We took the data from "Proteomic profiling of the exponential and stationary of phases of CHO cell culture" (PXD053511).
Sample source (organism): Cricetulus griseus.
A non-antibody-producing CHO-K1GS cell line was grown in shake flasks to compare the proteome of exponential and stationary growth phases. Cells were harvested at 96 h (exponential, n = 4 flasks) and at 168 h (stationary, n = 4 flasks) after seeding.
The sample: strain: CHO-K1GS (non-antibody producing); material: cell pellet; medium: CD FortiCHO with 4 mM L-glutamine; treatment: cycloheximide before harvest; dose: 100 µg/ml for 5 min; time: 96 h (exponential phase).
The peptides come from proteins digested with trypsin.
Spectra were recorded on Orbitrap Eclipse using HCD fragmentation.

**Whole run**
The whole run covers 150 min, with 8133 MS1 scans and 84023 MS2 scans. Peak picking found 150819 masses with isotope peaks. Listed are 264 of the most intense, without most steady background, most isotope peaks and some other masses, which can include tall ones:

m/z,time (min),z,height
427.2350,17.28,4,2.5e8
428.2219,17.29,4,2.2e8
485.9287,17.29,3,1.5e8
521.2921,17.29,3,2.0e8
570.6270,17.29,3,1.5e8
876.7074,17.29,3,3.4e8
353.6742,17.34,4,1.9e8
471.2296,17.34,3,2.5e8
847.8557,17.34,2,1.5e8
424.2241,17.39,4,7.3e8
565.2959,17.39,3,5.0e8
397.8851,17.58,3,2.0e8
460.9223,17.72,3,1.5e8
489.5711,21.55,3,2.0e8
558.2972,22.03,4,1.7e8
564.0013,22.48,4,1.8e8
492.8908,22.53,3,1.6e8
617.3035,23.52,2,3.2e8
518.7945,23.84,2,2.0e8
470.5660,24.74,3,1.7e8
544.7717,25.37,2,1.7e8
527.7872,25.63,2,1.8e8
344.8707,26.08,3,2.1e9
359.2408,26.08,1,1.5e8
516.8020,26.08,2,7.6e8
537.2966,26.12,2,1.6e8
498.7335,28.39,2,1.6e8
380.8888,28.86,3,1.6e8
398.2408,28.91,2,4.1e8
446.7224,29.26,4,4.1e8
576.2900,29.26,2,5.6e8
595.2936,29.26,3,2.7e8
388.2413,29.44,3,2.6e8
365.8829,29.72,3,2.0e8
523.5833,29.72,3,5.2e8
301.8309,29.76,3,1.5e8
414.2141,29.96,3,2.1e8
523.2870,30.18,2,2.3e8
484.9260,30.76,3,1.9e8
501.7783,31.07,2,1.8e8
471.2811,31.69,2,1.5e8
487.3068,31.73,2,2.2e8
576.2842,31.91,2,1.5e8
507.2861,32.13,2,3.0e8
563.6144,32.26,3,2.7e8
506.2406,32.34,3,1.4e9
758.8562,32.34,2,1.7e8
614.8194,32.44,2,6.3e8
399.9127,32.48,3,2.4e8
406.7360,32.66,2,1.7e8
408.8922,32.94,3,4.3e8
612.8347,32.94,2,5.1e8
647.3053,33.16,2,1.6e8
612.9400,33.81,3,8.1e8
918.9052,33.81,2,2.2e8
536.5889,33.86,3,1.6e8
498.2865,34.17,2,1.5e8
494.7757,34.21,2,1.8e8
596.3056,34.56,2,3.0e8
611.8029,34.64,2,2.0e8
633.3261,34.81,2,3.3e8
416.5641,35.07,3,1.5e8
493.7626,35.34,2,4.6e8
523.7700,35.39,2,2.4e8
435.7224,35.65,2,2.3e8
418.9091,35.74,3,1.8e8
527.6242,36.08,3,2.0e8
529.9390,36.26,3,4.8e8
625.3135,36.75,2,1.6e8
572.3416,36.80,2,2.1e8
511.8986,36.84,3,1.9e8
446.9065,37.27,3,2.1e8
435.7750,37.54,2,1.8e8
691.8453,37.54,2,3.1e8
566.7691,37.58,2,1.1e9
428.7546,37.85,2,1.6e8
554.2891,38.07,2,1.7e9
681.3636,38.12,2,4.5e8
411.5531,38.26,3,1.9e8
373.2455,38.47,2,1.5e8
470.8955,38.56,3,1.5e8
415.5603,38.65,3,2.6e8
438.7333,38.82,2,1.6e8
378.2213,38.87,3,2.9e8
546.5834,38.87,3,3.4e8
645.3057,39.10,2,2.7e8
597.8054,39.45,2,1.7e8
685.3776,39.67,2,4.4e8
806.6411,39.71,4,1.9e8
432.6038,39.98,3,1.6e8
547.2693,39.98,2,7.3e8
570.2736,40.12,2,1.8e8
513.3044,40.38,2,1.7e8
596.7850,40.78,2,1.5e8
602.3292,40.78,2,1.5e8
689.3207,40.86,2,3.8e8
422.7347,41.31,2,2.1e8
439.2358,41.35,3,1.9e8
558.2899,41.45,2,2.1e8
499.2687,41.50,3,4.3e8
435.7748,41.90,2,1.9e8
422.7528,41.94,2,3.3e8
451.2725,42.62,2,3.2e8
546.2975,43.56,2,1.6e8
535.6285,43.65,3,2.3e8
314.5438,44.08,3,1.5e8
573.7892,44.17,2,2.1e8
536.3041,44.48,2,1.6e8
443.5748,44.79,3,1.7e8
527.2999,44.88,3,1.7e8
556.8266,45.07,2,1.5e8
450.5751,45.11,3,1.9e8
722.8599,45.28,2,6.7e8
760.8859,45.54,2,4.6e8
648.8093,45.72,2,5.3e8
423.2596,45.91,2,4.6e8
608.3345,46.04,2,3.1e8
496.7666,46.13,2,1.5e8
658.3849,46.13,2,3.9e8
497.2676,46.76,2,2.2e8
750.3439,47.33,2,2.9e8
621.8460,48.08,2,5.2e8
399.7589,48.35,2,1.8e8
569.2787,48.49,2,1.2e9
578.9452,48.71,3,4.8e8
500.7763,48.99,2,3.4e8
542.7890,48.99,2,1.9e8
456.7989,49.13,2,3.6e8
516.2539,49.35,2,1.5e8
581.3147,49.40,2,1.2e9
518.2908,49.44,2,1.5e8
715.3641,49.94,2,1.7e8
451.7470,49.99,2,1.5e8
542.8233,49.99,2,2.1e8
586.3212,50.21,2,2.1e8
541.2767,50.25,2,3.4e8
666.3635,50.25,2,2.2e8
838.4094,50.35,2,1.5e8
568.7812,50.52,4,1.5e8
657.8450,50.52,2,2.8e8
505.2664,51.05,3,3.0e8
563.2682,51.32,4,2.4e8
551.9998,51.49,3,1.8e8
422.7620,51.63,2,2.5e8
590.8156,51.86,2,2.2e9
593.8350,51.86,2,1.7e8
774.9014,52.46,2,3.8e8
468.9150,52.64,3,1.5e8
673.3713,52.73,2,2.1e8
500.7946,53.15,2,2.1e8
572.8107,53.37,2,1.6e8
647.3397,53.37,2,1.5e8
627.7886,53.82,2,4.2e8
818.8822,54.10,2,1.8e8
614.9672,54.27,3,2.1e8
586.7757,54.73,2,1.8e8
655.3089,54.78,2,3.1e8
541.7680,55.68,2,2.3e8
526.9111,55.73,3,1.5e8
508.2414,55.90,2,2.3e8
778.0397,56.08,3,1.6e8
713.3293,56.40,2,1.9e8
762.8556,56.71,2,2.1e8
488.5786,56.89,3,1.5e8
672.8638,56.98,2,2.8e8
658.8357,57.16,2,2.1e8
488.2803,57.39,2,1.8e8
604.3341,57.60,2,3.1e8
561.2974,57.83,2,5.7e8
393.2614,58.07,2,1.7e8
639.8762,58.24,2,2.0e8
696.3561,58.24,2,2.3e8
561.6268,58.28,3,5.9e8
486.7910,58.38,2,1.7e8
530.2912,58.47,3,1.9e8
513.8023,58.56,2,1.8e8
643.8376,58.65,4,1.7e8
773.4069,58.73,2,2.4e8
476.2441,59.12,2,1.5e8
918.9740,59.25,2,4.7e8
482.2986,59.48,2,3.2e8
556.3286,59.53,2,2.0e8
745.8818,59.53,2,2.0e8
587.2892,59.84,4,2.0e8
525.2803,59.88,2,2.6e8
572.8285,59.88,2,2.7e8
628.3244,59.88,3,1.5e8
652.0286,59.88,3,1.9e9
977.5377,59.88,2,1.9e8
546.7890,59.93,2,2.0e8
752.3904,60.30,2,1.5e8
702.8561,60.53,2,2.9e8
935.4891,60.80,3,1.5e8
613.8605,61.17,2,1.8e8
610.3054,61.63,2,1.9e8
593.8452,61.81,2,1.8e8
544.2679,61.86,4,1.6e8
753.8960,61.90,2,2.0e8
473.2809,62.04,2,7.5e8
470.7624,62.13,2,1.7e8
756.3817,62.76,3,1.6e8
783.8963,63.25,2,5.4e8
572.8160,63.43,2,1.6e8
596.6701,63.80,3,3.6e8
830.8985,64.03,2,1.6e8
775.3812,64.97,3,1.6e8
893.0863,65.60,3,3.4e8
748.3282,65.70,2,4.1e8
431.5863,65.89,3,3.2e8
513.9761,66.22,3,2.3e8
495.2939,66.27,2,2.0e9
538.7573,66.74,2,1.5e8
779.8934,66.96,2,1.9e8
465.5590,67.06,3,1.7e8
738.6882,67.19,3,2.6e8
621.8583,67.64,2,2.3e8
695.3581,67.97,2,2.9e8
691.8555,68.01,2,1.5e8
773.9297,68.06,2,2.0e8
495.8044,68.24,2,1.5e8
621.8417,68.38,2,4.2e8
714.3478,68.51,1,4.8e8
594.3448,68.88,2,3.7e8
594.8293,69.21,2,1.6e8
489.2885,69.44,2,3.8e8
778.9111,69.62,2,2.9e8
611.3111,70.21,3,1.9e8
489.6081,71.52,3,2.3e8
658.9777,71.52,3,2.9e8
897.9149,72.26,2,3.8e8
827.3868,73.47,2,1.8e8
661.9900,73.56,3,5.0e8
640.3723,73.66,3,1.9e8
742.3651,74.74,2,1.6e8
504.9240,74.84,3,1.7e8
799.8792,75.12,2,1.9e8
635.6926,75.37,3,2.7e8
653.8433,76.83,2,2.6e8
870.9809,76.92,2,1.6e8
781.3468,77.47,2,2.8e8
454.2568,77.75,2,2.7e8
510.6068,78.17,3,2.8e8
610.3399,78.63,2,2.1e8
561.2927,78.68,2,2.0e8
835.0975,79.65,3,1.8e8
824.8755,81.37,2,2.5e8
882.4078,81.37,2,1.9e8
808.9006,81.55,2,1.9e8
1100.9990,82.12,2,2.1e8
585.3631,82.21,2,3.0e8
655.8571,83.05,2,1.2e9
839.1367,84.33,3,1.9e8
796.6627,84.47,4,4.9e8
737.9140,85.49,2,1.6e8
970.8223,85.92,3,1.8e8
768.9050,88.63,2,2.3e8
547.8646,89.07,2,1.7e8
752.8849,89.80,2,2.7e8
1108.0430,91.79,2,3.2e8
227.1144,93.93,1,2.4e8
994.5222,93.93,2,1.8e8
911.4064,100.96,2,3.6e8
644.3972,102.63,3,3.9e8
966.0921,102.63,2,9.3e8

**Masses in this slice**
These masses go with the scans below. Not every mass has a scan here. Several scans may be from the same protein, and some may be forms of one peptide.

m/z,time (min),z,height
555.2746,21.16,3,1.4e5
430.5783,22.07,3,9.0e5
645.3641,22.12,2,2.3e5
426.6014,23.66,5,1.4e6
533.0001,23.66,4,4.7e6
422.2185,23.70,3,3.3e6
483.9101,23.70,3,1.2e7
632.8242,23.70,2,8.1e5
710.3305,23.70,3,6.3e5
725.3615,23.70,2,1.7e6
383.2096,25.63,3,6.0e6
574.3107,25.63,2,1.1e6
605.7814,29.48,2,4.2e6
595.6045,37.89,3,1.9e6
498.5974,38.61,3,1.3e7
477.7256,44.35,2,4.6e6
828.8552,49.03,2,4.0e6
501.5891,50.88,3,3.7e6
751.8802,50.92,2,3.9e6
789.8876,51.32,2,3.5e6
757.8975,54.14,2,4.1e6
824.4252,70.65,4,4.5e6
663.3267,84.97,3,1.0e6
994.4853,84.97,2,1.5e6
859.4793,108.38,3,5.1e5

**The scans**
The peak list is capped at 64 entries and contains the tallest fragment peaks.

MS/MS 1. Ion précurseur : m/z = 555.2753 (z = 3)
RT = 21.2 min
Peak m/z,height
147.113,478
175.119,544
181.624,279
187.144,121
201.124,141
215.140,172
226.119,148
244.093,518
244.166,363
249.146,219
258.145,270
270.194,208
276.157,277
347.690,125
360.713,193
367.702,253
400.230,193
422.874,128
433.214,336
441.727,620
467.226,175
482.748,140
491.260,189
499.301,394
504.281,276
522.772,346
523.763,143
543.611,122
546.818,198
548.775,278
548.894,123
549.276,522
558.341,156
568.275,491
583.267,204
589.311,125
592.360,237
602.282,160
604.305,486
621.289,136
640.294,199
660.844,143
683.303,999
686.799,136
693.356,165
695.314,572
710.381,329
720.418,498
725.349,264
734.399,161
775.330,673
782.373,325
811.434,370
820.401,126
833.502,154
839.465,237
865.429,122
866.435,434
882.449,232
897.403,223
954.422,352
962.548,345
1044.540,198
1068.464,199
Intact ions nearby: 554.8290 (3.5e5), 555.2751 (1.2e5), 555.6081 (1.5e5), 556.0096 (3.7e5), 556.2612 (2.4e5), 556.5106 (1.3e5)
Marked peaks: 175.12 = y1, 467.23 = y3, 568.28 = y4, 683.30 = y5, 782.37 = y6, 897.40 = y7, 954.42 = y8, 1068.46 = y9, 583.27 = y10 2+, 400.23 = b3, 499.30 = b4, 882.45 = b8, 441.73 = b8 2+, 491.26 = b9 2+, 548.78 = b10 2+, 865.43 = b8-NH3, 433.21 = b8-NH3 2+, 482.75 = b9-NH3 2+, 549.28 = precursor-H2O 3+
Top candidate: RKDVPNGDVDTYER 99%
Further peaks fit a co-eluting peptide: RLPPQQIEK/2 at m/z 554.83, with 147.11 = y1, 270.19 = b2, 276.16 = y2, 592.36 = b5, 720.42 = b6, 833.50 = b7, 839.47 = y7, 962.55 = b8

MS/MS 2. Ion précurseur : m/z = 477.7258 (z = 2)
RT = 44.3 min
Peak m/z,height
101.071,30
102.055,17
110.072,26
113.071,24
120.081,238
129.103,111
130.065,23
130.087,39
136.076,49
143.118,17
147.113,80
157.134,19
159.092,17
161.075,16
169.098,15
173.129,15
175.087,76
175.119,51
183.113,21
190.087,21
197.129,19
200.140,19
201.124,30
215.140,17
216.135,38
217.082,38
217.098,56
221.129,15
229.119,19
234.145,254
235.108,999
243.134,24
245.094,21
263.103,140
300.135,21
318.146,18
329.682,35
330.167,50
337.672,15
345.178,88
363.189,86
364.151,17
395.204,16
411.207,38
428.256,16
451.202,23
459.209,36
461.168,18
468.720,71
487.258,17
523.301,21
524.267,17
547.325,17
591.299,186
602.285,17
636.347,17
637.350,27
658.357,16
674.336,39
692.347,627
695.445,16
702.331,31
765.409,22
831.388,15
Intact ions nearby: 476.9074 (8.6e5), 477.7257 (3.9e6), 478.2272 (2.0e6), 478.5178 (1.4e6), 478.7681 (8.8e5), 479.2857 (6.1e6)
Marked peaks: 147.11 = y1, 234.15 = y2, 363.19 = y3, 591.30 = y5, 692.35 = y6, 263.10 = b2, 364.15 = b3, 129.10 = y1-H2O, 130.09 = y1-NH3, 216.14 = y2-H2O, 345.18 = y3-H2O, 674.34 = y6-H2O, 337.67 = y6-H2O 2+, 411.21 = y7-H2O 2+, 245.09 = b2-H2O, 461.17 = b4-H2O, 235.11 = a2, 468.72 = precursor-H2O 2+, 201.12 = int(DI-CO), 215.14 = int(IE-CO), 217.08 = int(TD), 229.12 = int(DI), 243.13 = int(IE), 330.17 = int(TDI), 459.21 = int(TDIE), 102.06 = imm. E, 120.08 = imm. F
Top candidate: DFTDIESK 99%

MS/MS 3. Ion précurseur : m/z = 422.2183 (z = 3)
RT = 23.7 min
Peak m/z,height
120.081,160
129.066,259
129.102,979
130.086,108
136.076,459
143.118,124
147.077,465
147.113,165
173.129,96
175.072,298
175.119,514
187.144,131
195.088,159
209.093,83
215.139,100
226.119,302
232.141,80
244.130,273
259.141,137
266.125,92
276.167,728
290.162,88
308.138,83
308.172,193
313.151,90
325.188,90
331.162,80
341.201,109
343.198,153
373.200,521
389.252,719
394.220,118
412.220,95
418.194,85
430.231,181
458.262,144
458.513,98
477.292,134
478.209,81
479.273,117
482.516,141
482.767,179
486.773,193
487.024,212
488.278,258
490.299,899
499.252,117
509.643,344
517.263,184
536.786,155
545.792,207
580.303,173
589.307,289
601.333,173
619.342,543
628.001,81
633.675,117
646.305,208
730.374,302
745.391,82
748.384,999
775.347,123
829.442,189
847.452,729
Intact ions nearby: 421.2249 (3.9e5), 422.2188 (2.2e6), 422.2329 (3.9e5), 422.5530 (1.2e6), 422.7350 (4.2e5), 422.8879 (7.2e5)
Marked peaks: 175.12 = y1, 276.17 = y2, 389.25 = y3, 490.30 = y4, 619.34 = y5, 748.38 = y6, 847.45 = y7, 488.28 = y8 2+, 545.79 = y9 2+, 589.31 = y10 2+, 175.07 = b2, 418.19 = b4, 517.26 = b5, 646.31 = b6, 775.35 = b7, 259.14 = y2-NH3, 601.33 = y5-H2O, 730.37 = y6-H2O, 829.44 = y7-H2O, 479.27 = y8-H2O 2+, 536.79 = y9-H2O 2+, 580.30 = y10-H2O 2+, 499.25 = b5-H2O, 147.08 = a2, 187.14 = int(TL-CO), 215.14 = int(TL), 244.13 = int(DK), 313.15 = int(SDK-H2O), 331.16 = int(SDK), 343.20 = int(DKV), 430.23 = int(SDKV)
Top candidate: SSDKVEETLTR 99%

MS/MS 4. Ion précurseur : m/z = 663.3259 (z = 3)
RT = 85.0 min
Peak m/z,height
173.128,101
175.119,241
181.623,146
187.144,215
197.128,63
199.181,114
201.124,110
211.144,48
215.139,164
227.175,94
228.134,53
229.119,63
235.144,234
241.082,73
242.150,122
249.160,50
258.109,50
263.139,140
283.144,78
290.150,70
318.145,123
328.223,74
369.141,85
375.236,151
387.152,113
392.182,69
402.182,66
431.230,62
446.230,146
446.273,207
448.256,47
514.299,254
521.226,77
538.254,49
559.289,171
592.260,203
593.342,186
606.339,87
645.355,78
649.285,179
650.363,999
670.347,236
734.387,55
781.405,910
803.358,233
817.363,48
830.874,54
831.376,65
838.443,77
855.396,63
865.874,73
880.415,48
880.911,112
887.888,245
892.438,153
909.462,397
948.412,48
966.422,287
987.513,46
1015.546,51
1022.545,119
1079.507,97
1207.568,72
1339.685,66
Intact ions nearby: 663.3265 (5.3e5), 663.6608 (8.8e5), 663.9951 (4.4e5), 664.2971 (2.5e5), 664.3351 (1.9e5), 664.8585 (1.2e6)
Marked peaks: 175.12 = y1, 375.24 = y3, 446.27 = y4, 593.34 = y5, 650.36 = y6, 781.41 = y7, 909.46 = y8, 1022.55 = y9, 1339.69 = y12, 670.35 = y12 2+, 263.14 = b2, 392.18 = b3, 521.23 = b4, 649.29 = b5, 803.36 = b7, 966.42 = b8, 1079.51 = b9, 1207.57 = b10, 892.44 = y8-NH3, 446.23 = y8-H2O 2+, 948.41 = b8-H2O, 235.14 = a2, 173.13 = int(SI-CO), 201.12 = int(SI), 229.12 = int(VE), 242.15 = int(LQ), 258.11 = int(EQ), 318.15 = int(PGY), 369.14 = int(EEQ-H2O), 387.15 = int(EEQ), 431.23 = int(PGYL), 559.29 = int(PGYLQ)
Top candidate: YVEEQPGYLQMGFASIR 99%

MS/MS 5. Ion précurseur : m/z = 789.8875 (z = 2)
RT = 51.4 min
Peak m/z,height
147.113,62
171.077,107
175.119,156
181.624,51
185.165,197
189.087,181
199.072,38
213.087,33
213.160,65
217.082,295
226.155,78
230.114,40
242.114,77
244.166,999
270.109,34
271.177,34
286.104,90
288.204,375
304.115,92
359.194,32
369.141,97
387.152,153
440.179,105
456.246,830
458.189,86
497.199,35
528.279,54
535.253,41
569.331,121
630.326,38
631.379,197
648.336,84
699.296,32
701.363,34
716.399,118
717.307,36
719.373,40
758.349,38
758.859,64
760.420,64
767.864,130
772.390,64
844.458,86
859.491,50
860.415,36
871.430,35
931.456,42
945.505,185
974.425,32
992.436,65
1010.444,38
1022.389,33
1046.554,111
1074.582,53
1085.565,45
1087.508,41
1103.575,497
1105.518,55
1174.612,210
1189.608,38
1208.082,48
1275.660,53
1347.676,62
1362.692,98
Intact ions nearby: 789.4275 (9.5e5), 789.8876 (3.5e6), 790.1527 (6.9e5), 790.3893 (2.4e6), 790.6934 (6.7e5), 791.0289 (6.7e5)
Marked peaks: 147.11 = y1, 244.17 = y2, 359.19 = y3, 456.25 = y4, 569.33 = y5, 716.40 = y6, 844.46 = y7, 945.51 = y8, 1046.55 = y9, 1103.58 = y10, 1174.61 = y11, 1275.66 = y12, 1362.69 = y13, 217.08 = b2, 304.12 = b3, 1010.44 = b10, 226.16 = y2-H2O, 1085.57 = y10-H2O, 199.07 = b2-H2O, 286.10 = b3-H2O, 387.15 = b4-H2O, 458.19 = b5-H2O, 717.31 = b8-H2O, 992.44 = b10-H2O, 1105.52 = b11-H2O, 189.09 = a2, 213.09 = int(PD), 230.11 = int(TQ)
Top candidate: SESTAGTTQFIPDPK 99%

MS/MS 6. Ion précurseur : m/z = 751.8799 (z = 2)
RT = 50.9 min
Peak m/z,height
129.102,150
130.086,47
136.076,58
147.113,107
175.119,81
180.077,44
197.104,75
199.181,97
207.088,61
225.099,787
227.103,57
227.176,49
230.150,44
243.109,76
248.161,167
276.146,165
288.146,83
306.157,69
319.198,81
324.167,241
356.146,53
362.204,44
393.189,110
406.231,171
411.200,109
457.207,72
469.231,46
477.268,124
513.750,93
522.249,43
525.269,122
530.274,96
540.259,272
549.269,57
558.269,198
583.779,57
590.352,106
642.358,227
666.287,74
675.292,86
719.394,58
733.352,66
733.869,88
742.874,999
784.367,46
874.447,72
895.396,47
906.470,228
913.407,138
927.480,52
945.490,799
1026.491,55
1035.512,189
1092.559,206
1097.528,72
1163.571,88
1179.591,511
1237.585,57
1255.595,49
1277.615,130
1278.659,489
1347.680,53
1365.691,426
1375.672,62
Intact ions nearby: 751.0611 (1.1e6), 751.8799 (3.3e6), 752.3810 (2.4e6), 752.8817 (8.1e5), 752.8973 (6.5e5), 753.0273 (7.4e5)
Marked peaks: 147.11 = y1, 248.16 = y2, 319.20 = y3, 406.23 = y4, 477.27 = y5, 590.35 = y6, 719.39 = y7, 945.49 = y9, 1092.56 = y10, 1179.59 = y11, 1278.66 = y12, 1365.69 = y13, 225.10 = b2, 324.17 = b3, 411.20 = b4, 558.27 = b5, 784.37 = b7, 913.41 = b8, 457.21 = b8 2+, 1026.49 = b9, 513.75 = b9 2+, 1097.53 = b10, 549.27 = b10 2+, 1255.60 = b12, 129.10 = y1-H2O, 130.09 = y1-NH3, 230.15 = y2-H2O, 927.48 = y9-H2O, 1347.68 = y13-H2O, 207.09 = b2-H2O, 306.16 = b3-H2O, 393.19 = b4-H2O, 540.26 = b5-H2O, 895.40 = b8-H2O, 583.78 = b11-H2O 2+, 1237.59 = b12-H2O, 197.10 = a2, 530.27 = a5, 742.87 = precursor-H2O 2+, 227.10 = int(PE), 356.15 = int(PEE), 469.23 = int(PEEL)
Top candidate: HSVSFPEELASATK 99%

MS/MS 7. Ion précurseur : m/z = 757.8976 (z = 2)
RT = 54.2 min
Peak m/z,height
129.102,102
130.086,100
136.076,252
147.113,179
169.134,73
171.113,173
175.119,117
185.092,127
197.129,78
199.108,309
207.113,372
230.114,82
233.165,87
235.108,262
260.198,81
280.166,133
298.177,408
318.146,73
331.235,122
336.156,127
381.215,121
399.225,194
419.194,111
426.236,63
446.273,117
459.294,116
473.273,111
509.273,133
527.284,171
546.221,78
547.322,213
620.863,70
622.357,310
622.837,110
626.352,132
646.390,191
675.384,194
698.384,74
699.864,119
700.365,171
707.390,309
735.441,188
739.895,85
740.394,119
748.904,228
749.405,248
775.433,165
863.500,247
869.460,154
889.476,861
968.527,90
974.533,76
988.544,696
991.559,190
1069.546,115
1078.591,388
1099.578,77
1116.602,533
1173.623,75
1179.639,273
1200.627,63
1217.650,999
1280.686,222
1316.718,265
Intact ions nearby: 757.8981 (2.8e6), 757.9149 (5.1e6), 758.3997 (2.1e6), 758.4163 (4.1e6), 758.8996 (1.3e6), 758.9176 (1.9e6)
Marked peaks: 147.11 = y1, 260.20 = y2, 331.24 = y3, 459.29 = y4, 622.36 = y5, 735.44 = y6, 863.50 = y7, 991.56 = y8, 1078.59 = y9, 1179.64 = y10, 1280.69 = y11, 235.11 = b2, 336.16 = b3, 129.10 = y1-H2O, 130.09 = y1-NH3, 974.53 = y8-NH3, 318.15 = b3-H2O, 419.19 = b4-H2O, 207.11 = a2, 136.08 = imm. Y
Top candidate: AYTTSQQIYQAIK 99%
Further peaks fit a co-eluting peptide: TPVTQVNEVTGTLR/2 at m/z 757.91, with 175.12 = y1, 199.11 = b2, 298.18 = b3, 399.23 = b4, 446.27 = y4, 527.28 = b5, 547.32 = y5, 626.35 = b6, 646.39 = y6, 740.39 = b7, 775.43 = y7, 889.48 = y8, 988.54 = y9, 1116.60 = y10, 1217.65 = y11, 1316.72 = y12

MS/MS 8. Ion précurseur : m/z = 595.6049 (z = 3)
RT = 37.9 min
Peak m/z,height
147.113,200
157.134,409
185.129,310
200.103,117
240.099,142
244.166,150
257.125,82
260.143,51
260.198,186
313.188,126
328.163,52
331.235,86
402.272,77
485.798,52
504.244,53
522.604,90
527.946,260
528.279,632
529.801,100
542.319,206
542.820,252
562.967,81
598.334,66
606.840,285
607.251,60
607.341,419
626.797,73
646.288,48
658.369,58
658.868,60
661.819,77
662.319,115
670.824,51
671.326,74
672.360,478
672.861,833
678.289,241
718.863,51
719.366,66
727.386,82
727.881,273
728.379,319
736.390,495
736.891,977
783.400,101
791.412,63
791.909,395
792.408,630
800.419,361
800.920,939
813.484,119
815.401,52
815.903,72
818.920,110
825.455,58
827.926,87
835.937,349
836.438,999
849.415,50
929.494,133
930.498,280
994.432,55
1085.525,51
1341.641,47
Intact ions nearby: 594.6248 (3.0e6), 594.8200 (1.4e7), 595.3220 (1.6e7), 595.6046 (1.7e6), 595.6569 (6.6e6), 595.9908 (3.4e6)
Marked peaks: 147.11 = y1, 607.25 = y5, 678.29 = y6, 260.14 = b2, 646.29 = b6, 994.43 = b9
Top candidate: KMAEGEFNSLAENGC(cam)K 90%
Further peaks fit a co-eluting peptide: LAQQMENRPSVQAALK/3 at m/z 595.32, with 185.13 = b2, 260.20 = y2, 313.19 = b3, 331.24 = y3, 402.27 = y4, 813.48 = y8

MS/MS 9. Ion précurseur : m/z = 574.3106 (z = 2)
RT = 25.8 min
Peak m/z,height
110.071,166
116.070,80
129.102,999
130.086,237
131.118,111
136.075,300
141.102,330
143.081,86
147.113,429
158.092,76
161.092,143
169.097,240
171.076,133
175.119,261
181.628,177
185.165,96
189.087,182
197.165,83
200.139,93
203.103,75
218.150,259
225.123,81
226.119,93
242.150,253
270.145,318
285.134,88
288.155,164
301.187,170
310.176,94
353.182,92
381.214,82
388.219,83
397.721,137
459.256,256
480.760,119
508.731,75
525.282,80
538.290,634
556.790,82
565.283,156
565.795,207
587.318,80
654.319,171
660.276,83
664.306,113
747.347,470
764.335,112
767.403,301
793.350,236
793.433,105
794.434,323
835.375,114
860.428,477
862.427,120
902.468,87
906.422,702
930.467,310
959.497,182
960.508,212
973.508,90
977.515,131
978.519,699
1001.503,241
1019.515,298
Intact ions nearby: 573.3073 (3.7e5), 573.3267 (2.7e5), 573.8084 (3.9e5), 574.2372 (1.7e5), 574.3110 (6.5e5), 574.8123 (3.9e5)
Marked peaks: 147.11 = y1, 218.15 = y2, 381.21 = y3, 525.28 = b5, 654.32 = b6, 767.40 = b7, 930.47 = b8, 1001.50 = b9, 130.09 = y1-NH3, 200.14 = y2-H2O, 973.51 = y8-H2O, 129.10 = a2, 902.47 = a8, 565.80 = precursor-NH3 2+, 136.08 = imm. Y
Top candidate: VGRPDEIYAK 98%

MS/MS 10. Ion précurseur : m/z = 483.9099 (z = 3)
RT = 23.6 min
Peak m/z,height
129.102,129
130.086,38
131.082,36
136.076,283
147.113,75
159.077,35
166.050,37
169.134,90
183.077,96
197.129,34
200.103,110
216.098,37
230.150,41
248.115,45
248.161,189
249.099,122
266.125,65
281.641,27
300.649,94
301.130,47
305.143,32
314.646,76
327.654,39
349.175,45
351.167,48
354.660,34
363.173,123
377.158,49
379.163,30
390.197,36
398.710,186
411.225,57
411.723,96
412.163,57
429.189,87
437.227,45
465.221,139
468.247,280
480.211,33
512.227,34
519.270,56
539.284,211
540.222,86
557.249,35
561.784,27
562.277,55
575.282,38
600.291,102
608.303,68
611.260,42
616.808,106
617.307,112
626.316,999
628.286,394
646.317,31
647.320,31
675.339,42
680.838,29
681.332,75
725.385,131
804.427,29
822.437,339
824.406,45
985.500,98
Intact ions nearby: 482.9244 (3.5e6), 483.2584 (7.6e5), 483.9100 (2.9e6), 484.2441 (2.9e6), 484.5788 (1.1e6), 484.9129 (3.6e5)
Marked peaks: 147.11 = y1, 248.16 = y2, 411.23 = y3, 468.25 = y4, 539.28 = y5, 626.32 = y6, 725.39 = y7, 822.44 = y8, 411.72 = y8 2+, 985.50 = y9, 561.78 = y10 2+, 200.10 = b2, 465.22 = b4, 628.29 = b5, 314.65 = b5 2+, 363.17 = b6 2+, 824.41 = b7, 129.10 = y1-H2O, 130.09 = y1-NH3, 230.15 = y2-H2O, 608.30 = y6-H2O, 804.43 = y8-H2O, 616.81 = y11-H2O 2+, 617.31 = y11-NH3 2+, 680.84 = y12-H2O 2+, 681.33 = y12-NH3 2+, 183.08 = b2-NH3, 611.26 = b5-NH3, 354.66 = b6-NH3 2+, 437.23 = a4, 600.29 = a5, 131.08 = int(SA-CO), 159.08 = int(SA), 169.13 = int(PV-CO), 197.13 = int(PV), 216.10 = int(SAG), 266.13 = int(QH), 301.13 = int(HY), 379.16 = int(SAGY), 429.19 = int(QHY), 557.25 = int(QQHY), 575.28 = int(PVSAGY), 136.08 = imm. Y
Top candidate: AQQHYPVSAGYTK 99%

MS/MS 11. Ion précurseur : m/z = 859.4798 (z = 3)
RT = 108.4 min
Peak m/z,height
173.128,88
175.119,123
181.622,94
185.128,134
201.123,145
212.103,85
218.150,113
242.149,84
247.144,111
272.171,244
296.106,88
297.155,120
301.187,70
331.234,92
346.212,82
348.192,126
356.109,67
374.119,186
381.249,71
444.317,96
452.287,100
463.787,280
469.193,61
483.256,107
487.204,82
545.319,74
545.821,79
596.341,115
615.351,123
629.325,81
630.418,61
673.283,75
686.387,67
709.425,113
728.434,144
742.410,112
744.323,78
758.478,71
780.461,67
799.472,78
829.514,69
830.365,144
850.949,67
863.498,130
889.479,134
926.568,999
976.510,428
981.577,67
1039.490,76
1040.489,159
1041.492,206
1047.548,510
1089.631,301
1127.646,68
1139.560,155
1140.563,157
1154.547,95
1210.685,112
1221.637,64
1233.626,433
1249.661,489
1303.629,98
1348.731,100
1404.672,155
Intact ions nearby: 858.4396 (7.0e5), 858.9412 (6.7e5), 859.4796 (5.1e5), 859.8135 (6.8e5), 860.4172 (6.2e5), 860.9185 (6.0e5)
Marked peaks: 218.15 = y2, 331.23 = y3, 444.32 = y4, 630.42 = y6, 758.48 = y7, 829.51 = y8, 926.57 = y9, 463.79 = y9 2+, 1089.63 = y10, 545.32 = y10 2+, 1249.66 = y11, 1348.73 = y12, 889.48 = y17 2+, 185.13 = b2, 348.19 = b3, 615.35 = b6, 728.43 = b7, 799.47 = b8, 1127.65 = b12, 201.12 = y2-NH3, 981.58 = b10-H2O, 1210.69 = b13-H2O, 242.15 = int(GLA), 297.16 = int(PAQ), 381.25 = int(PLGL), 452.29 = int(PLGLA), 483.26 = int(PAQSV), 596.34 = int(PAQSVI), 545.82 = y10 2+ iso1
Top candidate: IAYPLGLASLGATVC(cam)YPAQSVIIAK 99%
Further peaks fit a co-eluting peptide: EDELWASFLNDVGPK/2 at m/z 860.42, with 301.19 = y3, 374.12 = b3, 487.20 = b4, 629.33 = y6, 673.28 = b5, 742.41 = y7, 744.32 = b6, 976.51 = y9, 1047.55 = y10, 1233.63 = y11

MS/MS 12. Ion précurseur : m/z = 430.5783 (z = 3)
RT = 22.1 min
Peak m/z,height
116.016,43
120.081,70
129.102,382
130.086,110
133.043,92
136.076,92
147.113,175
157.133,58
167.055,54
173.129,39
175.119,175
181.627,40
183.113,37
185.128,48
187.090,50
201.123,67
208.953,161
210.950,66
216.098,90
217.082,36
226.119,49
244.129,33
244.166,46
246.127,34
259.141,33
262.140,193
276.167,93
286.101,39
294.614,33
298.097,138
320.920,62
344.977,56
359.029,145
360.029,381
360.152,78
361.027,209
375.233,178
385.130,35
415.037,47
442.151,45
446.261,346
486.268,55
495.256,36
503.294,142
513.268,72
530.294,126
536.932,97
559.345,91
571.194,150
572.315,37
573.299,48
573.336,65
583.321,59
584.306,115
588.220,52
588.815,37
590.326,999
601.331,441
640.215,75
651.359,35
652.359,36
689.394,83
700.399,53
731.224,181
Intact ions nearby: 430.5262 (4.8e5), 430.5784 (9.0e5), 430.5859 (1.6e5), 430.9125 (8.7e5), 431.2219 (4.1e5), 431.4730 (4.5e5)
Marked peaks: 175.12 = y1, 276.17 = y2, 375.23 = y3, 503.29 = y4, 590.33 = y5, 689.39 = y6, 530.29 = b5, 601.33 = b6, 700.40 = b7, 259.14 = y2-NH3, 486.27 = y4-NH3, 572.32 = y5-H2O, 573.30 = y5-NH3, 513.27 = b5-NH3, 583.32 = b6-H2O, 584.31 = b6-NH3, 573.34 = a6, 360.15 = int(SSNA)
Top candidate: KLSSNAVSQVTR 99%
Further peaks fit a co-eluting peptide: C(cam)HSGEC(cam)IALDK/3 at m/z 430.53, with 147.11 = y1, 262.14 = y2, 298.10 = b2, 385.13 = b3, 442.15 = b4, 446.26 = y4, 559.35 = y5, 571.19 = b5, 731.22 = b6

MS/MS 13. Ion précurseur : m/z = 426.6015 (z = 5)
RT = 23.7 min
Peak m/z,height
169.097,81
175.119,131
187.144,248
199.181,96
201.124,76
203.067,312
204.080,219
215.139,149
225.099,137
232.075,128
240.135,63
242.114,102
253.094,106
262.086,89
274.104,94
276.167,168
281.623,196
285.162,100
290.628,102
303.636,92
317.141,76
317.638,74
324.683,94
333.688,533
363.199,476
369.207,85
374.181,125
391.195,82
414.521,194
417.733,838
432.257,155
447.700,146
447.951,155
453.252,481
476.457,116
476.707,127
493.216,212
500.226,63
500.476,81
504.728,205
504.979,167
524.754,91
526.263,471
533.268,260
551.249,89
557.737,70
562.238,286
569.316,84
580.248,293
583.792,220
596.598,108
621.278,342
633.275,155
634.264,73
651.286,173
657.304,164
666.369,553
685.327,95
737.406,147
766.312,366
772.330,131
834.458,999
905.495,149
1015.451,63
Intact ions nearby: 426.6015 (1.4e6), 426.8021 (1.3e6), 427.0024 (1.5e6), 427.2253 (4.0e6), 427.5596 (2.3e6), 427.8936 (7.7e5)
Marked peaks: 175.12 = y1, 276.17 = y2, 363.20 = y3, 526.26 = y4, 657.30 = y5, 772.33 = y6, 1015.45 = y8, 621.28 = y10 2+, 414.52 = y10 3+, 596.60 = y15 3+, 240.14 = b4 2+, 199.18 = a2
Top candidate: LLDHGQSHPEDKDMYSTR 99%
Further peaks fit a co-eluting peptide: LTC(cam)APAPHGSLR/3 at m/z 427.22, with 215.14 = b2, 432.26 = y4, 569.32 = y5, 666.37 = y6, 737.41 = y7, 834.46 = y8, 905.50 = y9

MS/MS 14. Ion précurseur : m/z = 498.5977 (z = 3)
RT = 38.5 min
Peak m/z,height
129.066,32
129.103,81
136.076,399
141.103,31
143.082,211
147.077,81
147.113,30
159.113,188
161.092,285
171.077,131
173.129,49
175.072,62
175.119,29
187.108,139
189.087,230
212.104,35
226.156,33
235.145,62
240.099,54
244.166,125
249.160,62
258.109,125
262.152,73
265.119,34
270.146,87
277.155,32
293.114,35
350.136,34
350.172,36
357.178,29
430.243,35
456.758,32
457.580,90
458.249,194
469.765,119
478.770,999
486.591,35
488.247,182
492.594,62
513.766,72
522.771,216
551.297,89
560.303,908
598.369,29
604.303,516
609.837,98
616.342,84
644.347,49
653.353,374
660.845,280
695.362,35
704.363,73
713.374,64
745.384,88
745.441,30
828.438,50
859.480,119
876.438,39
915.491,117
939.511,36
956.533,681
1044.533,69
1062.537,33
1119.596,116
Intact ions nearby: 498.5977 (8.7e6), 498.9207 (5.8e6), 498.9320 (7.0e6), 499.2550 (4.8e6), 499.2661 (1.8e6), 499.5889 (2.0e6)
Marked peaks: 147.11 = y1, 244.17 = y2, 598.37 = y5, 745.44 = y6, 859.48 = y7, 430.24 = y7 2+, 956.53 = y8, 478.77 = y8 2+, 1119.60 = y9, 560.30 = y9 2+, 609.84 = y10 2+, 653.35 = y11 2+, 189.09 = b2, 129.10 = y1-H2O, 226.16 = y2-H2O, 939.51 = y8-NH3, 469.77 = y8-H2O 2+, 551.30 = y9-H2O 2+, 644.35 = y11-H2O 2+, 695.36 = y12-NH3 2+, 171.08 = b2-H2O, 258.11 = b3-H2O, 357.18 = b4-H2O, 161.09 = a2, 492.59 = precursor-H2O 3+, 159.11 = int(SV-CO), 187.11 = int(SV), 212.10 = int(PN), 350.17 = int(SVY), 713.37 = int(PNFRPT), 136.08 = imm. Y
Top candidate: STSVYPNFRPTPK 99%

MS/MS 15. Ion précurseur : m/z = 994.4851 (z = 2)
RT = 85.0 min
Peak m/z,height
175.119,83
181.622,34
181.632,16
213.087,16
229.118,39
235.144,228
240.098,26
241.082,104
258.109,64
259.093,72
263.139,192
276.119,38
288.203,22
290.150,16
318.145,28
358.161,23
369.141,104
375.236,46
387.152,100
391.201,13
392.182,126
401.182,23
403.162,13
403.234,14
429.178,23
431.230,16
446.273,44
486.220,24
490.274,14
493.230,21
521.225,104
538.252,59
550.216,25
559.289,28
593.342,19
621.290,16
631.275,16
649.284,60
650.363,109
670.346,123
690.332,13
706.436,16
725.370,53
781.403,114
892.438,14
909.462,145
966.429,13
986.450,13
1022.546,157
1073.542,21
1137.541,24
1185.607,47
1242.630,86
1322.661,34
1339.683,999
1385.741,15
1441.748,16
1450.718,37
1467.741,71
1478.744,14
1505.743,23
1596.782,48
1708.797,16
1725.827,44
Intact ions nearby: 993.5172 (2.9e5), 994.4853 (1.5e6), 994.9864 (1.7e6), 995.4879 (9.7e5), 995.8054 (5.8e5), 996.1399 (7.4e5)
The same neutral mass as scan 4, at another charge and at about the same time. Recurring here: that scan's y4, y5, y6, y7, y8, y9, y12 and y12 2+.
Marked peaks: 175.12 = y1, 288.20 = y2, 375.24 = y3, 446.27 = y4, 593.34 = y5, 650.36 = y6, 781.40 = y7, 909.46 = y8, 1022.55 = y9, 1185.61 = y10, 1242.63 = y11, 1339.68 = y12, 670.35 = y12 2+, 1467.74 = y13, 1596.78 = y14, 1725.83 = y15, 263.14 = b2, 392.18 = b3, 521.23 = b4, 649.28 = b5, 966.43 = b8, 892.44 = y8-NH3, 1322.66 = y12-NH3, 1450.72 = y13-NH3, 725.37 = y13-H2O 2+, 1708.80 = y15-NH3, 631.28 = b5-H2O, 235.14 = a2, 493.23 = a4, 621.29 = a5, 229.12 = int(VE), 240.10 = int(EQ-H2O), 241.08 = int(EE-H2O), 258.11 = int(EQ), 259.09 = int(EE), 318.15 = int(PGY), 358.16 = int(VEE), 369.14 = int(EEQ-H2O), 387.15 = int(EEQ), 431.23 = int(PGYL), 486.22 = int(VEEQ), 559.29 = int(PGYLQ), 690.33 = int(PGYLQM)
Top candidate: YVEEQPGYLQMGFASIR 99%

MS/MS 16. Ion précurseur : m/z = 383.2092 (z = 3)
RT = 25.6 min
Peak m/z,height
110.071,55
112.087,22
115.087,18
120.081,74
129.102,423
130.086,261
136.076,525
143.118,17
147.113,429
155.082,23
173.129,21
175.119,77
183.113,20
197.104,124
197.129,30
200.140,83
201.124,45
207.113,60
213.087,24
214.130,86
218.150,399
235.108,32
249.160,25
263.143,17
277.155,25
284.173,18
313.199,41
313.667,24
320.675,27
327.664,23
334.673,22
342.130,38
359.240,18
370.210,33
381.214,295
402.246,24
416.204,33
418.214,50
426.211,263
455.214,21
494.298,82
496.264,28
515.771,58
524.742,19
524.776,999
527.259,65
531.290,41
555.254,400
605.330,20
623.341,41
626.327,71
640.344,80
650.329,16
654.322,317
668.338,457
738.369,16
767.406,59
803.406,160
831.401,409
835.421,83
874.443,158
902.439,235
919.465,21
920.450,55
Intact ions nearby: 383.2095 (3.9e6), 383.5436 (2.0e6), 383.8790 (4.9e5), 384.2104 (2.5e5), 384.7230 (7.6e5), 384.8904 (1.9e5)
The same neutral mass as scan 9, at another charge and at about the same time. Shared peaks include scan 9's b6, b7, y1, y2 and y3.
Marked peaks: 147.11 = y1, 218.15 = y2, 381.21 = y3, 494.30 = y4, 623.34 = y5, 738.37 = y6, 835.42 = y7, 418.21 = y7 2+, 496.26 = y8 2+, 524.78 = y9 2+, 313.20 = b3, 263.14 = b5 2+, 654.32 = b6, 327.66 = b6 2+, 767.41 = b7, 130.09 = y1-NH3, 200.14 = y2-H2O, 201.12 = y2-NH3, 605.33 = y5-H2O, 515.77 = y9-H2O 2+, 129.10 = a2, 626.33 = a6, 207.11 = int(YA-CO), 213.09 = int(PD), 214.13 = int(GR), 235.11 = int(YA), 249.16 = int(IY-CO), 277.16 = int(IY), 342.13 = int(PDE), 426.21 = int(GRPD), 455.21 = int(PDEI), 112.09 = imm. R-NH3, 136.08 = imm. Y
Top candidate: VGRPDEIYAK 99%

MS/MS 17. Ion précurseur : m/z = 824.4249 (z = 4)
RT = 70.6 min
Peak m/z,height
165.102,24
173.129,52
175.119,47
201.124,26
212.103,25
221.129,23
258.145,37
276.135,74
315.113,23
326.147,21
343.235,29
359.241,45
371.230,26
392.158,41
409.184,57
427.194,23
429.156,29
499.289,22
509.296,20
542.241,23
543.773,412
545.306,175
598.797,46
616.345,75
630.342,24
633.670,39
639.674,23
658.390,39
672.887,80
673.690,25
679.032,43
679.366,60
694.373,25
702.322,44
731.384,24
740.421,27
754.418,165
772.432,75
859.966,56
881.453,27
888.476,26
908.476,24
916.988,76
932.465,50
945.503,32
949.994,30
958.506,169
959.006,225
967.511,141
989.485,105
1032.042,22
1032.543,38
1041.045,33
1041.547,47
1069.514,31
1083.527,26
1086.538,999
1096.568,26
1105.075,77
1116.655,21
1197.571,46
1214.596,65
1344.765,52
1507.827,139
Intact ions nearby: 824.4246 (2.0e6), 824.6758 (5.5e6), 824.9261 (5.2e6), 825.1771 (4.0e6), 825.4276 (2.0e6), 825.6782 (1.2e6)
Marked peaks: 175.12 = y1, 359.24 = y3, 545.31 = y5, 658.39 = y6, 772.43 = y7, 932.47 = y8, 989.49 = y9, 1086.54 = y10, 543.77 = y10 2+, 1214.60 = y11, 201.12 = b2, 258.15 = b3, 371.23 = b4, 499.29 = b5, 509.30 = b10 2+, 1116.66 = b11, 616.35 = b12 2+, 1344.77 = b13, 672.89 = b13 2+, 1507.83 = b14, 754.42 = b14 2+, 859.97 = b16 2+, 888.48 = b17 2+, 916.99 = b18 2+, 967.51 = b19 2+, 1041.05 = b20 2+, 694.37 = b20 3+, 1105.08 = b21 2+, 1069.51 = y10-NH3, 1197.57 = y11-NH3, 598.80 = y11-H2O 2+, 908.48 = b18-NH3 2+, 958.51 = b19-H2O 2+, 959.01 = b19-NH3 2+, 1032.04 = b20-H2O 2+, 1096.57 = b21-NH3 2+, 173.13 = a2, 343.24 = a4, 212.10 = int(PN), 276.14 = int(FQ), 315.11 = int(PGC(cam)), 326.15 = int(PNGG), 409.18 = int(GHVD), 427.19 = int(PNGGT), 429.16 = int(PGC(cam)N), 542.24 = int(PGC(cam)NI), 1032.54 = b20-H2O 2+ iso1, 1041.55 = b20 2+ iso1
Top candidate: SIGIQKPVGHVDIYPNGGTFQPGC(cam)NIGEAIR 99%

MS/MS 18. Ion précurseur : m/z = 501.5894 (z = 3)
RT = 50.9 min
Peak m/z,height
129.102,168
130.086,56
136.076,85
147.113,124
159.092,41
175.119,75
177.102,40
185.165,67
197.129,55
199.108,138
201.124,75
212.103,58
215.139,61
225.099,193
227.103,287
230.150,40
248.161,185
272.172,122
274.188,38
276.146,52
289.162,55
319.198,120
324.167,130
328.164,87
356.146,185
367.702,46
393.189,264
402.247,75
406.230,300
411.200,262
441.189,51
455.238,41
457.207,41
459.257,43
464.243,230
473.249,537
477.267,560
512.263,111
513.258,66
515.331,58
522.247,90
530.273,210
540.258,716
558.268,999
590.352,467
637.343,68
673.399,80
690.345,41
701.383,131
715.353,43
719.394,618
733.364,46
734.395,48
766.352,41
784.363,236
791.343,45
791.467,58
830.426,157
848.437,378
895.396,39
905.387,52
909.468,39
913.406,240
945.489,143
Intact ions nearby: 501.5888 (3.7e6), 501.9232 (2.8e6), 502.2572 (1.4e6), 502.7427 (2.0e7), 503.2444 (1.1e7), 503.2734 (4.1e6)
The same neutral mass as scan 6, at another charge and at about the same time. Shared peaks include that scan's y1, y2, y3, y4, y5, y6, y7 and y9.
Marked peaks: 147.11 = y1, 248.16 = y2, 319.20 = y3, 406.23 = y4, 477.27 = y5, 590.35 = y6, 719.39 = y7, 848.44 = y8, 945.49 = y9, 473.25 = y9 2+, 225.10 = b2, 324.17 = b3, 411.20 = b4, 558.27 = b5, 328.16 = b6 2+, 784.36 = b7, 913.41 = b8, 457.21 = b8 2+, 129.10 = y1-H2O, 130.09 = y1-NH3, 230.15 = y2-H2O, 459.26 = y5-H2O, 701.38 = y7-H2O, 830.43 = y8-H2O, 464.24 = y9-H2O 2+, 393.19 = b4-H2O, 540.26 = b5-H2O, 766.35 = b7-H2O, 895.40 = b8-H2O, 530.27 = a5, 199.11 = int(PE-CO), 227.10 = int(PE), 356.15 = int(PEE)
Top candidate: HSVSFPEELASATK 99%

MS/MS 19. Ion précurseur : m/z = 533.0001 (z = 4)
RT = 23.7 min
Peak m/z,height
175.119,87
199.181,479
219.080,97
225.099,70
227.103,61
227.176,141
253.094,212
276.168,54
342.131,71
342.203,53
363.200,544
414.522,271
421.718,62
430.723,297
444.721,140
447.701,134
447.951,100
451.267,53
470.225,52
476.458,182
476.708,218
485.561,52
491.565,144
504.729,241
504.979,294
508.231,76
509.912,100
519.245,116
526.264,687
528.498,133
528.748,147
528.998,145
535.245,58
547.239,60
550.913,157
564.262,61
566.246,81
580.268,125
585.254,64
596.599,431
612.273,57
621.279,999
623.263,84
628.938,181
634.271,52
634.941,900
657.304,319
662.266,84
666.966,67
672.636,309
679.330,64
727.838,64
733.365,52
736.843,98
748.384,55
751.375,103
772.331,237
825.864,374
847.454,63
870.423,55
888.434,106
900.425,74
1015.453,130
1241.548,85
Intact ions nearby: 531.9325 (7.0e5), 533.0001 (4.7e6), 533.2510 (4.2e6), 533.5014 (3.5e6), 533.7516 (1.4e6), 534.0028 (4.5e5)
Same neutral mass as scan 13, in a different charge state and at about the same time. Shared peaks include that scan's y3, y4, y5, y6, y8, y10 2+, y10 3+ and y15 3+.
Marked peaks: 175.12 = y1, 276.17 = y2, 363.20 = y3, 526.26 = y4, 657.30 = y5, 772.33 = y6, 900.43 = y7, 1015.45 = y8, 508.23 = y8 2+, 1241.55 = y10, 621.28 = y10 2+, 414.52 = y10 3+, 825.86 = y14 2+, 550.91 = y14 3+, 596.60 = y15 3+, 447.70 = y15 4+, 634.94 = y16 3+, 476.46 = y16 4+, 672.64 = y17 3+, 504.73 = y17 4+, 227.18 = b2, 342.20 = b3, 751.38 = b7, 888.43 = b8, 444.72 = b8 2+, 679.33 = b12 2+, 736.84 = b13 2+, 491.57 = b13 3+, 535.25 = b14 3+, 612.27 = y10-H2O 2+, 733.37 = b7-H2O, 870.42 = b8-H2O, 727.84 = b13-H2O 2+, 199.18 = a2, 528.50 = precursor-H2O 4+, 528.75 = precursor-NH3 4+, 225.10 = int(SH), 227.10 = int(PE), 253.09 = int(DH), 342.13 = int(PED), 470.23 = int(PEDK), 585.25 = int(PEDKD), 447.95 = y15 4+ iso1, 476.71 = y16 4+ iso1, 504.98 = y17 4+ iso1, 529.00 = precursor-NH3 4+ iso1
Top candidate: LLDHGQSHPEDKDMYSTR 99%

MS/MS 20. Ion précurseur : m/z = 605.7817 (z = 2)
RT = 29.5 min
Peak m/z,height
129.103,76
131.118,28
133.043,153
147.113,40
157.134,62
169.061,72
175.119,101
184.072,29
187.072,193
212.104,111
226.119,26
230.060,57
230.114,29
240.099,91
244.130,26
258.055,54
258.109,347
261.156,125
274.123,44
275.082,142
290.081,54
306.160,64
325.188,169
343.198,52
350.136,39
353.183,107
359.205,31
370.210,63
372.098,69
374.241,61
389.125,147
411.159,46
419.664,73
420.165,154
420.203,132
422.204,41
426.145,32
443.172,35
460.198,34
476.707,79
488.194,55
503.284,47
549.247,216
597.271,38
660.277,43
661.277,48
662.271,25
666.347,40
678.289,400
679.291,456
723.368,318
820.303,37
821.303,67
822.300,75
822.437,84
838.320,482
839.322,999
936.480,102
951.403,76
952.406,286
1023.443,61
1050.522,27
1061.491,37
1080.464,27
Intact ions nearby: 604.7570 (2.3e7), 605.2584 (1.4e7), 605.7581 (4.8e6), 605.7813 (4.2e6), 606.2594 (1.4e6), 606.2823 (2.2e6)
Marked peaks: 147.11 = y1, 261.16 = y2, 374.24 = y3, 503.28 = y4, 666.35 = y5, 723.37 = y6, 822.44 = y7, 936.48 = y8, 1050.52 = y9, 275.08 = b2, 389.13 = b3, 488.19 = b4, 129.10 = y1-H2O, 244.13 = y2-NH3, 353.18 = y6-H2O 2+, 258.06 = b2-NH3, 372.10 = b3-NH3, 133.04 = a1, 460.20 = a4, 597.27 = precursor-NH3 2+, 350.14 = int(GYE)
Top candidate: C(cam)NNVGYEINK 99%
Further peaks fit a co-eluting peptide: EGALC(cam)EENMR/2 at m/z 604.76, with 175.12 = y1, 187.07 = b2, 258.11 = b3, 306.16 = y2, 420.20 = y3, 549.25 = y4, 678.29 = y5, 838.32 = y6, 951.40 = y7

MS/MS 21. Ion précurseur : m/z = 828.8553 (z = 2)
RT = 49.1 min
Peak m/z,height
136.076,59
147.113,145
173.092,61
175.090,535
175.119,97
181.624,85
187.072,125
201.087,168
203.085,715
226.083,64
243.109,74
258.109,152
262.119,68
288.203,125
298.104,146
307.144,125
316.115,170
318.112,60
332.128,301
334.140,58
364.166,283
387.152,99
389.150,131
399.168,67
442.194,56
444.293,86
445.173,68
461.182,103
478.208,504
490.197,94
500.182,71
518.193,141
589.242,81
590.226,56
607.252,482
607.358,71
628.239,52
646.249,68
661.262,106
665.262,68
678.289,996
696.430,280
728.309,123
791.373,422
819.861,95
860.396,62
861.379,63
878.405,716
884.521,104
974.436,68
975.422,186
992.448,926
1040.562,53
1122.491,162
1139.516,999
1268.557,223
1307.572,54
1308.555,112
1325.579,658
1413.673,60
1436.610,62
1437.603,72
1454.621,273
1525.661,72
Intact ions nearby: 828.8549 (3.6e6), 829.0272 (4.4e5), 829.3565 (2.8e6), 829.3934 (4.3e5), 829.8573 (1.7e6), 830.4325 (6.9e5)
Against scan 8, this peptide measures about 128.10 Da lighter. The peaks in common include scan 8's y1, y5 and y6. Moved by the same mass: that scan's b6 to 518.19 (b5 here).
Marked peaks: 147.11 = y1, 307.14 = y2, 364.17 = y3, 478.21 = y4, 607.25 = y5, 678.29 = y6, 791.37 = y7, 878.41 = y8, 992.45 = y9, 1139.52 = y10, 1268.56 = y11, 1325.58 = y12, 1454.62 = y13, 1525.66 = y14, 203.09 = b2, 332.13 = b3, 389.15 = b4, 518.19 = b5, 665.26 = b6, 461.18 = y4-NH3, 589.24 = y5-H2O, 590.23 = y5-NH3, 661.26 = y6-NH3, 860.40 = y8-H2O, 861.38 = y8-NH3, 974.44 = y9-H2O, 975.42 = y9-NH3, 1122.49 = y10-NH3, 1307.57 = y12-H2O, 1308.56 = y12-NH3, 1436.61 = y13-H2O, 1437.60 = y13-NH3, 500.18 = b5-H2O, 175.09 = a2, 490.20 = a5, 173.09 = int(AE-CO), 187.07 = int(EG), 201.09 = int(AE), 258.11 = int(AEG), 262.12 = int(FN), 298.10 = int(EGE-H2O), 316.12 = int(EGE), 334.14 = int(GEF), 387.15 = int(AEGE)
Top candidate: MAEGEFNSLAENGC(cam)K 99%

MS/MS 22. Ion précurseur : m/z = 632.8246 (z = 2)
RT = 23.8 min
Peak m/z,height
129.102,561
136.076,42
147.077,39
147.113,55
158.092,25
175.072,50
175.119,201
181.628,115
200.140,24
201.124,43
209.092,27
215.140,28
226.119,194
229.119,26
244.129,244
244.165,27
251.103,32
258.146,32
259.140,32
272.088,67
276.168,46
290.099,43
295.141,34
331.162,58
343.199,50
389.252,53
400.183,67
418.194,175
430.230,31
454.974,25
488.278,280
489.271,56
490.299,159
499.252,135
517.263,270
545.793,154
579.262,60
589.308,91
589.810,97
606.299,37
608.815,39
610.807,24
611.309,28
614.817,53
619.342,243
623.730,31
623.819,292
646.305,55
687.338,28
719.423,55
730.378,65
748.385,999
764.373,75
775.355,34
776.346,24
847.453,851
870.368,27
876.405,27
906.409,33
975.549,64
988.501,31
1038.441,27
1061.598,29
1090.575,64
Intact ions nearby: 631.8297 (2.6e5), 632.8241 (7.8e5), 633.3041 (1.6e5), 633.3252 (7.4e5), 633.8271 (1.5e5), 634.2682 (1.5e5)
The same neutral mass as scan 3, in a different charge state and at about the same time. Recurring here: scan 3's y3, y4, y5, y6, y7, y8 2+, y9 2+ and y10 2+.
Marked peaks: 175.12 = y1, 276.17 = y2, 389.25 = y3, 490.30 = y4, 619.34 = y5, 748.39 = y6, 847.45 = y7, 975.55 = y8, 488.28 = y8 2+, 1090.58 = y9, 545.79 = y9 2+, 589.31 = y10 2+, 175.07 = b2, 290.10 = b3, 418.19 = b4, 517.26 = b5, 646.31 = b6, 775.36 = b7, 876.41 = b8, 158.09 = y1-NH3, 259.14 = y2-NH3, 730.38 = y6-H2O, 272.09 = b3-H2O, 400.18 = b4-H2O, 499.25 = b5-H2O, 147.08 = a2, 489.27 = a5, 623.82 = precursor-H2O 2+, 201.12 = int(VE-CO), 215.14 = int(TL), 229.12 = int(VE), 244.13 = int(DK), 331.16 = int(SDK), 343.20 = int(DKV), 430.23 = int(SDKV), 589.81 = y10 2+ iso1
Top candidate: SSDKVEETLTR 99%

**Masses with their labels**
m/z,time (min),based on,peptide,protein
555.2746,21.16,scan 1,RKDVPNGDVDTYER,Ddx50
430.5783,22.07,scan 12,KLSSNAVSQVTR,Ddx50
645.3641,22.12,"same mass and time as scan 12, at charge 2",KLSSNAVSQVTR,Ddx50
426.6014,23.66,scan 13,LLDHGQSHPEDKDMYSTR,Apool
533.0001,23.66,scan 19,LLDHGQSHPEDKDMYSTR,Apool
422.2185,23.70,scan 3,SSDKVEETLTR,Ddx50
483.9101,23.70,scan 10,AQQHYPVSAGYTK,Lipoprotein lipase (A0A061IKA1)
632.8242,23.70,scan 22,SSDKVEETLTR,Ddx50
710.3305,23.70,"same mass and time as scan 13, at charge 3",LLDHGQSHPEDKDMYSTR,Apool
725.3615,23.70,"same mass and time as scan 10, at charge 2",AQQHYPVSAGYTK,Lipoprotein lipase (A0A061IKA1)
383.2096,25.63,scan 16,VGRPDEIYAK,Apool
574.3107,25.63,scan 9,VGRPDEIYAK,Apool
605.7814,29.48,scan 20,C(cam)NNVGYEINK,Lipoprotein lipase (A0A061IKA1)
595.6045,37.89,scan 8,KMAEGEFNSLAENGC(cam)K,Alpha-tectorin (G3I8K2)
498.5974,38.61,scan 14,STSVYPNFRPTPK,Ndufb4
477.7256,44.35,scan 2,DFTDIESK,Lipoprotein lipase (A0A061IKA1)
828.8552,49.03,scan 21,MAEGEFNSLAENGC(cam)K,Alpha-tectorin (G3I8K2)
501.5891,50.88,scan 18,HSVSFPEELASATK,Apool
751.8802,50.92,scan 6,HSVSFPEELASATK,Apool
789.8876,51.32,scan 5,SESTAGTTQFIPDPK,Apool
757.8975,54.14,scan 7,AYTTSQQIYQAIK,Apool
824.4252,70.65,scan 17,SIGIQKPVGHVDIYPNGGTFQPGC(cam)NIGEAIR,Lipoprotein lipase (A0A061IKA1)
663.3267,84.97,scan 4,YVEEQPGYLQMGFASIR,Apool
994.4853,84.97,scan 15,YVEEQPGYLQMGFASIR,Apool
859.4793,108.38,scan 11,IAYPLGLASLGATVC(cam)YPAQSVIIAK,Apool

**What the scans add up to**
- Scans 1, 3, 12 and 22: 3 peptides of ATP-dependent RNA helicase DDX50 (Ddx50, A0A8C2MQ86). These scans cover residues 93-106, 121-131 and 610-621 of its 736 residues.
- Scans 2, 10, 17 and 20: 4 peptides of Lipoprotein lipase (H671_1g2493, A0A061IKA1). These scans cover residues 33-40, 117-129, 220-250 and 310-319 of its 487 residues.
- Scans 4, 5, 6, 7, 9, 11, 13, 15, 16, 18 and 19: 7 peptides of MICOS complex subunit (Apool, A0A9J7GKX8). These scans cover residues 65-81, 150-174, 180-192, 213-222, 228-241 and 244-276 of its 277 residues.
- Scans 8 and 21: 2 peptides of Alpha-tectorin (I79_019877, G3I8K2). These scans cover residues 937-952 of its 965 residues.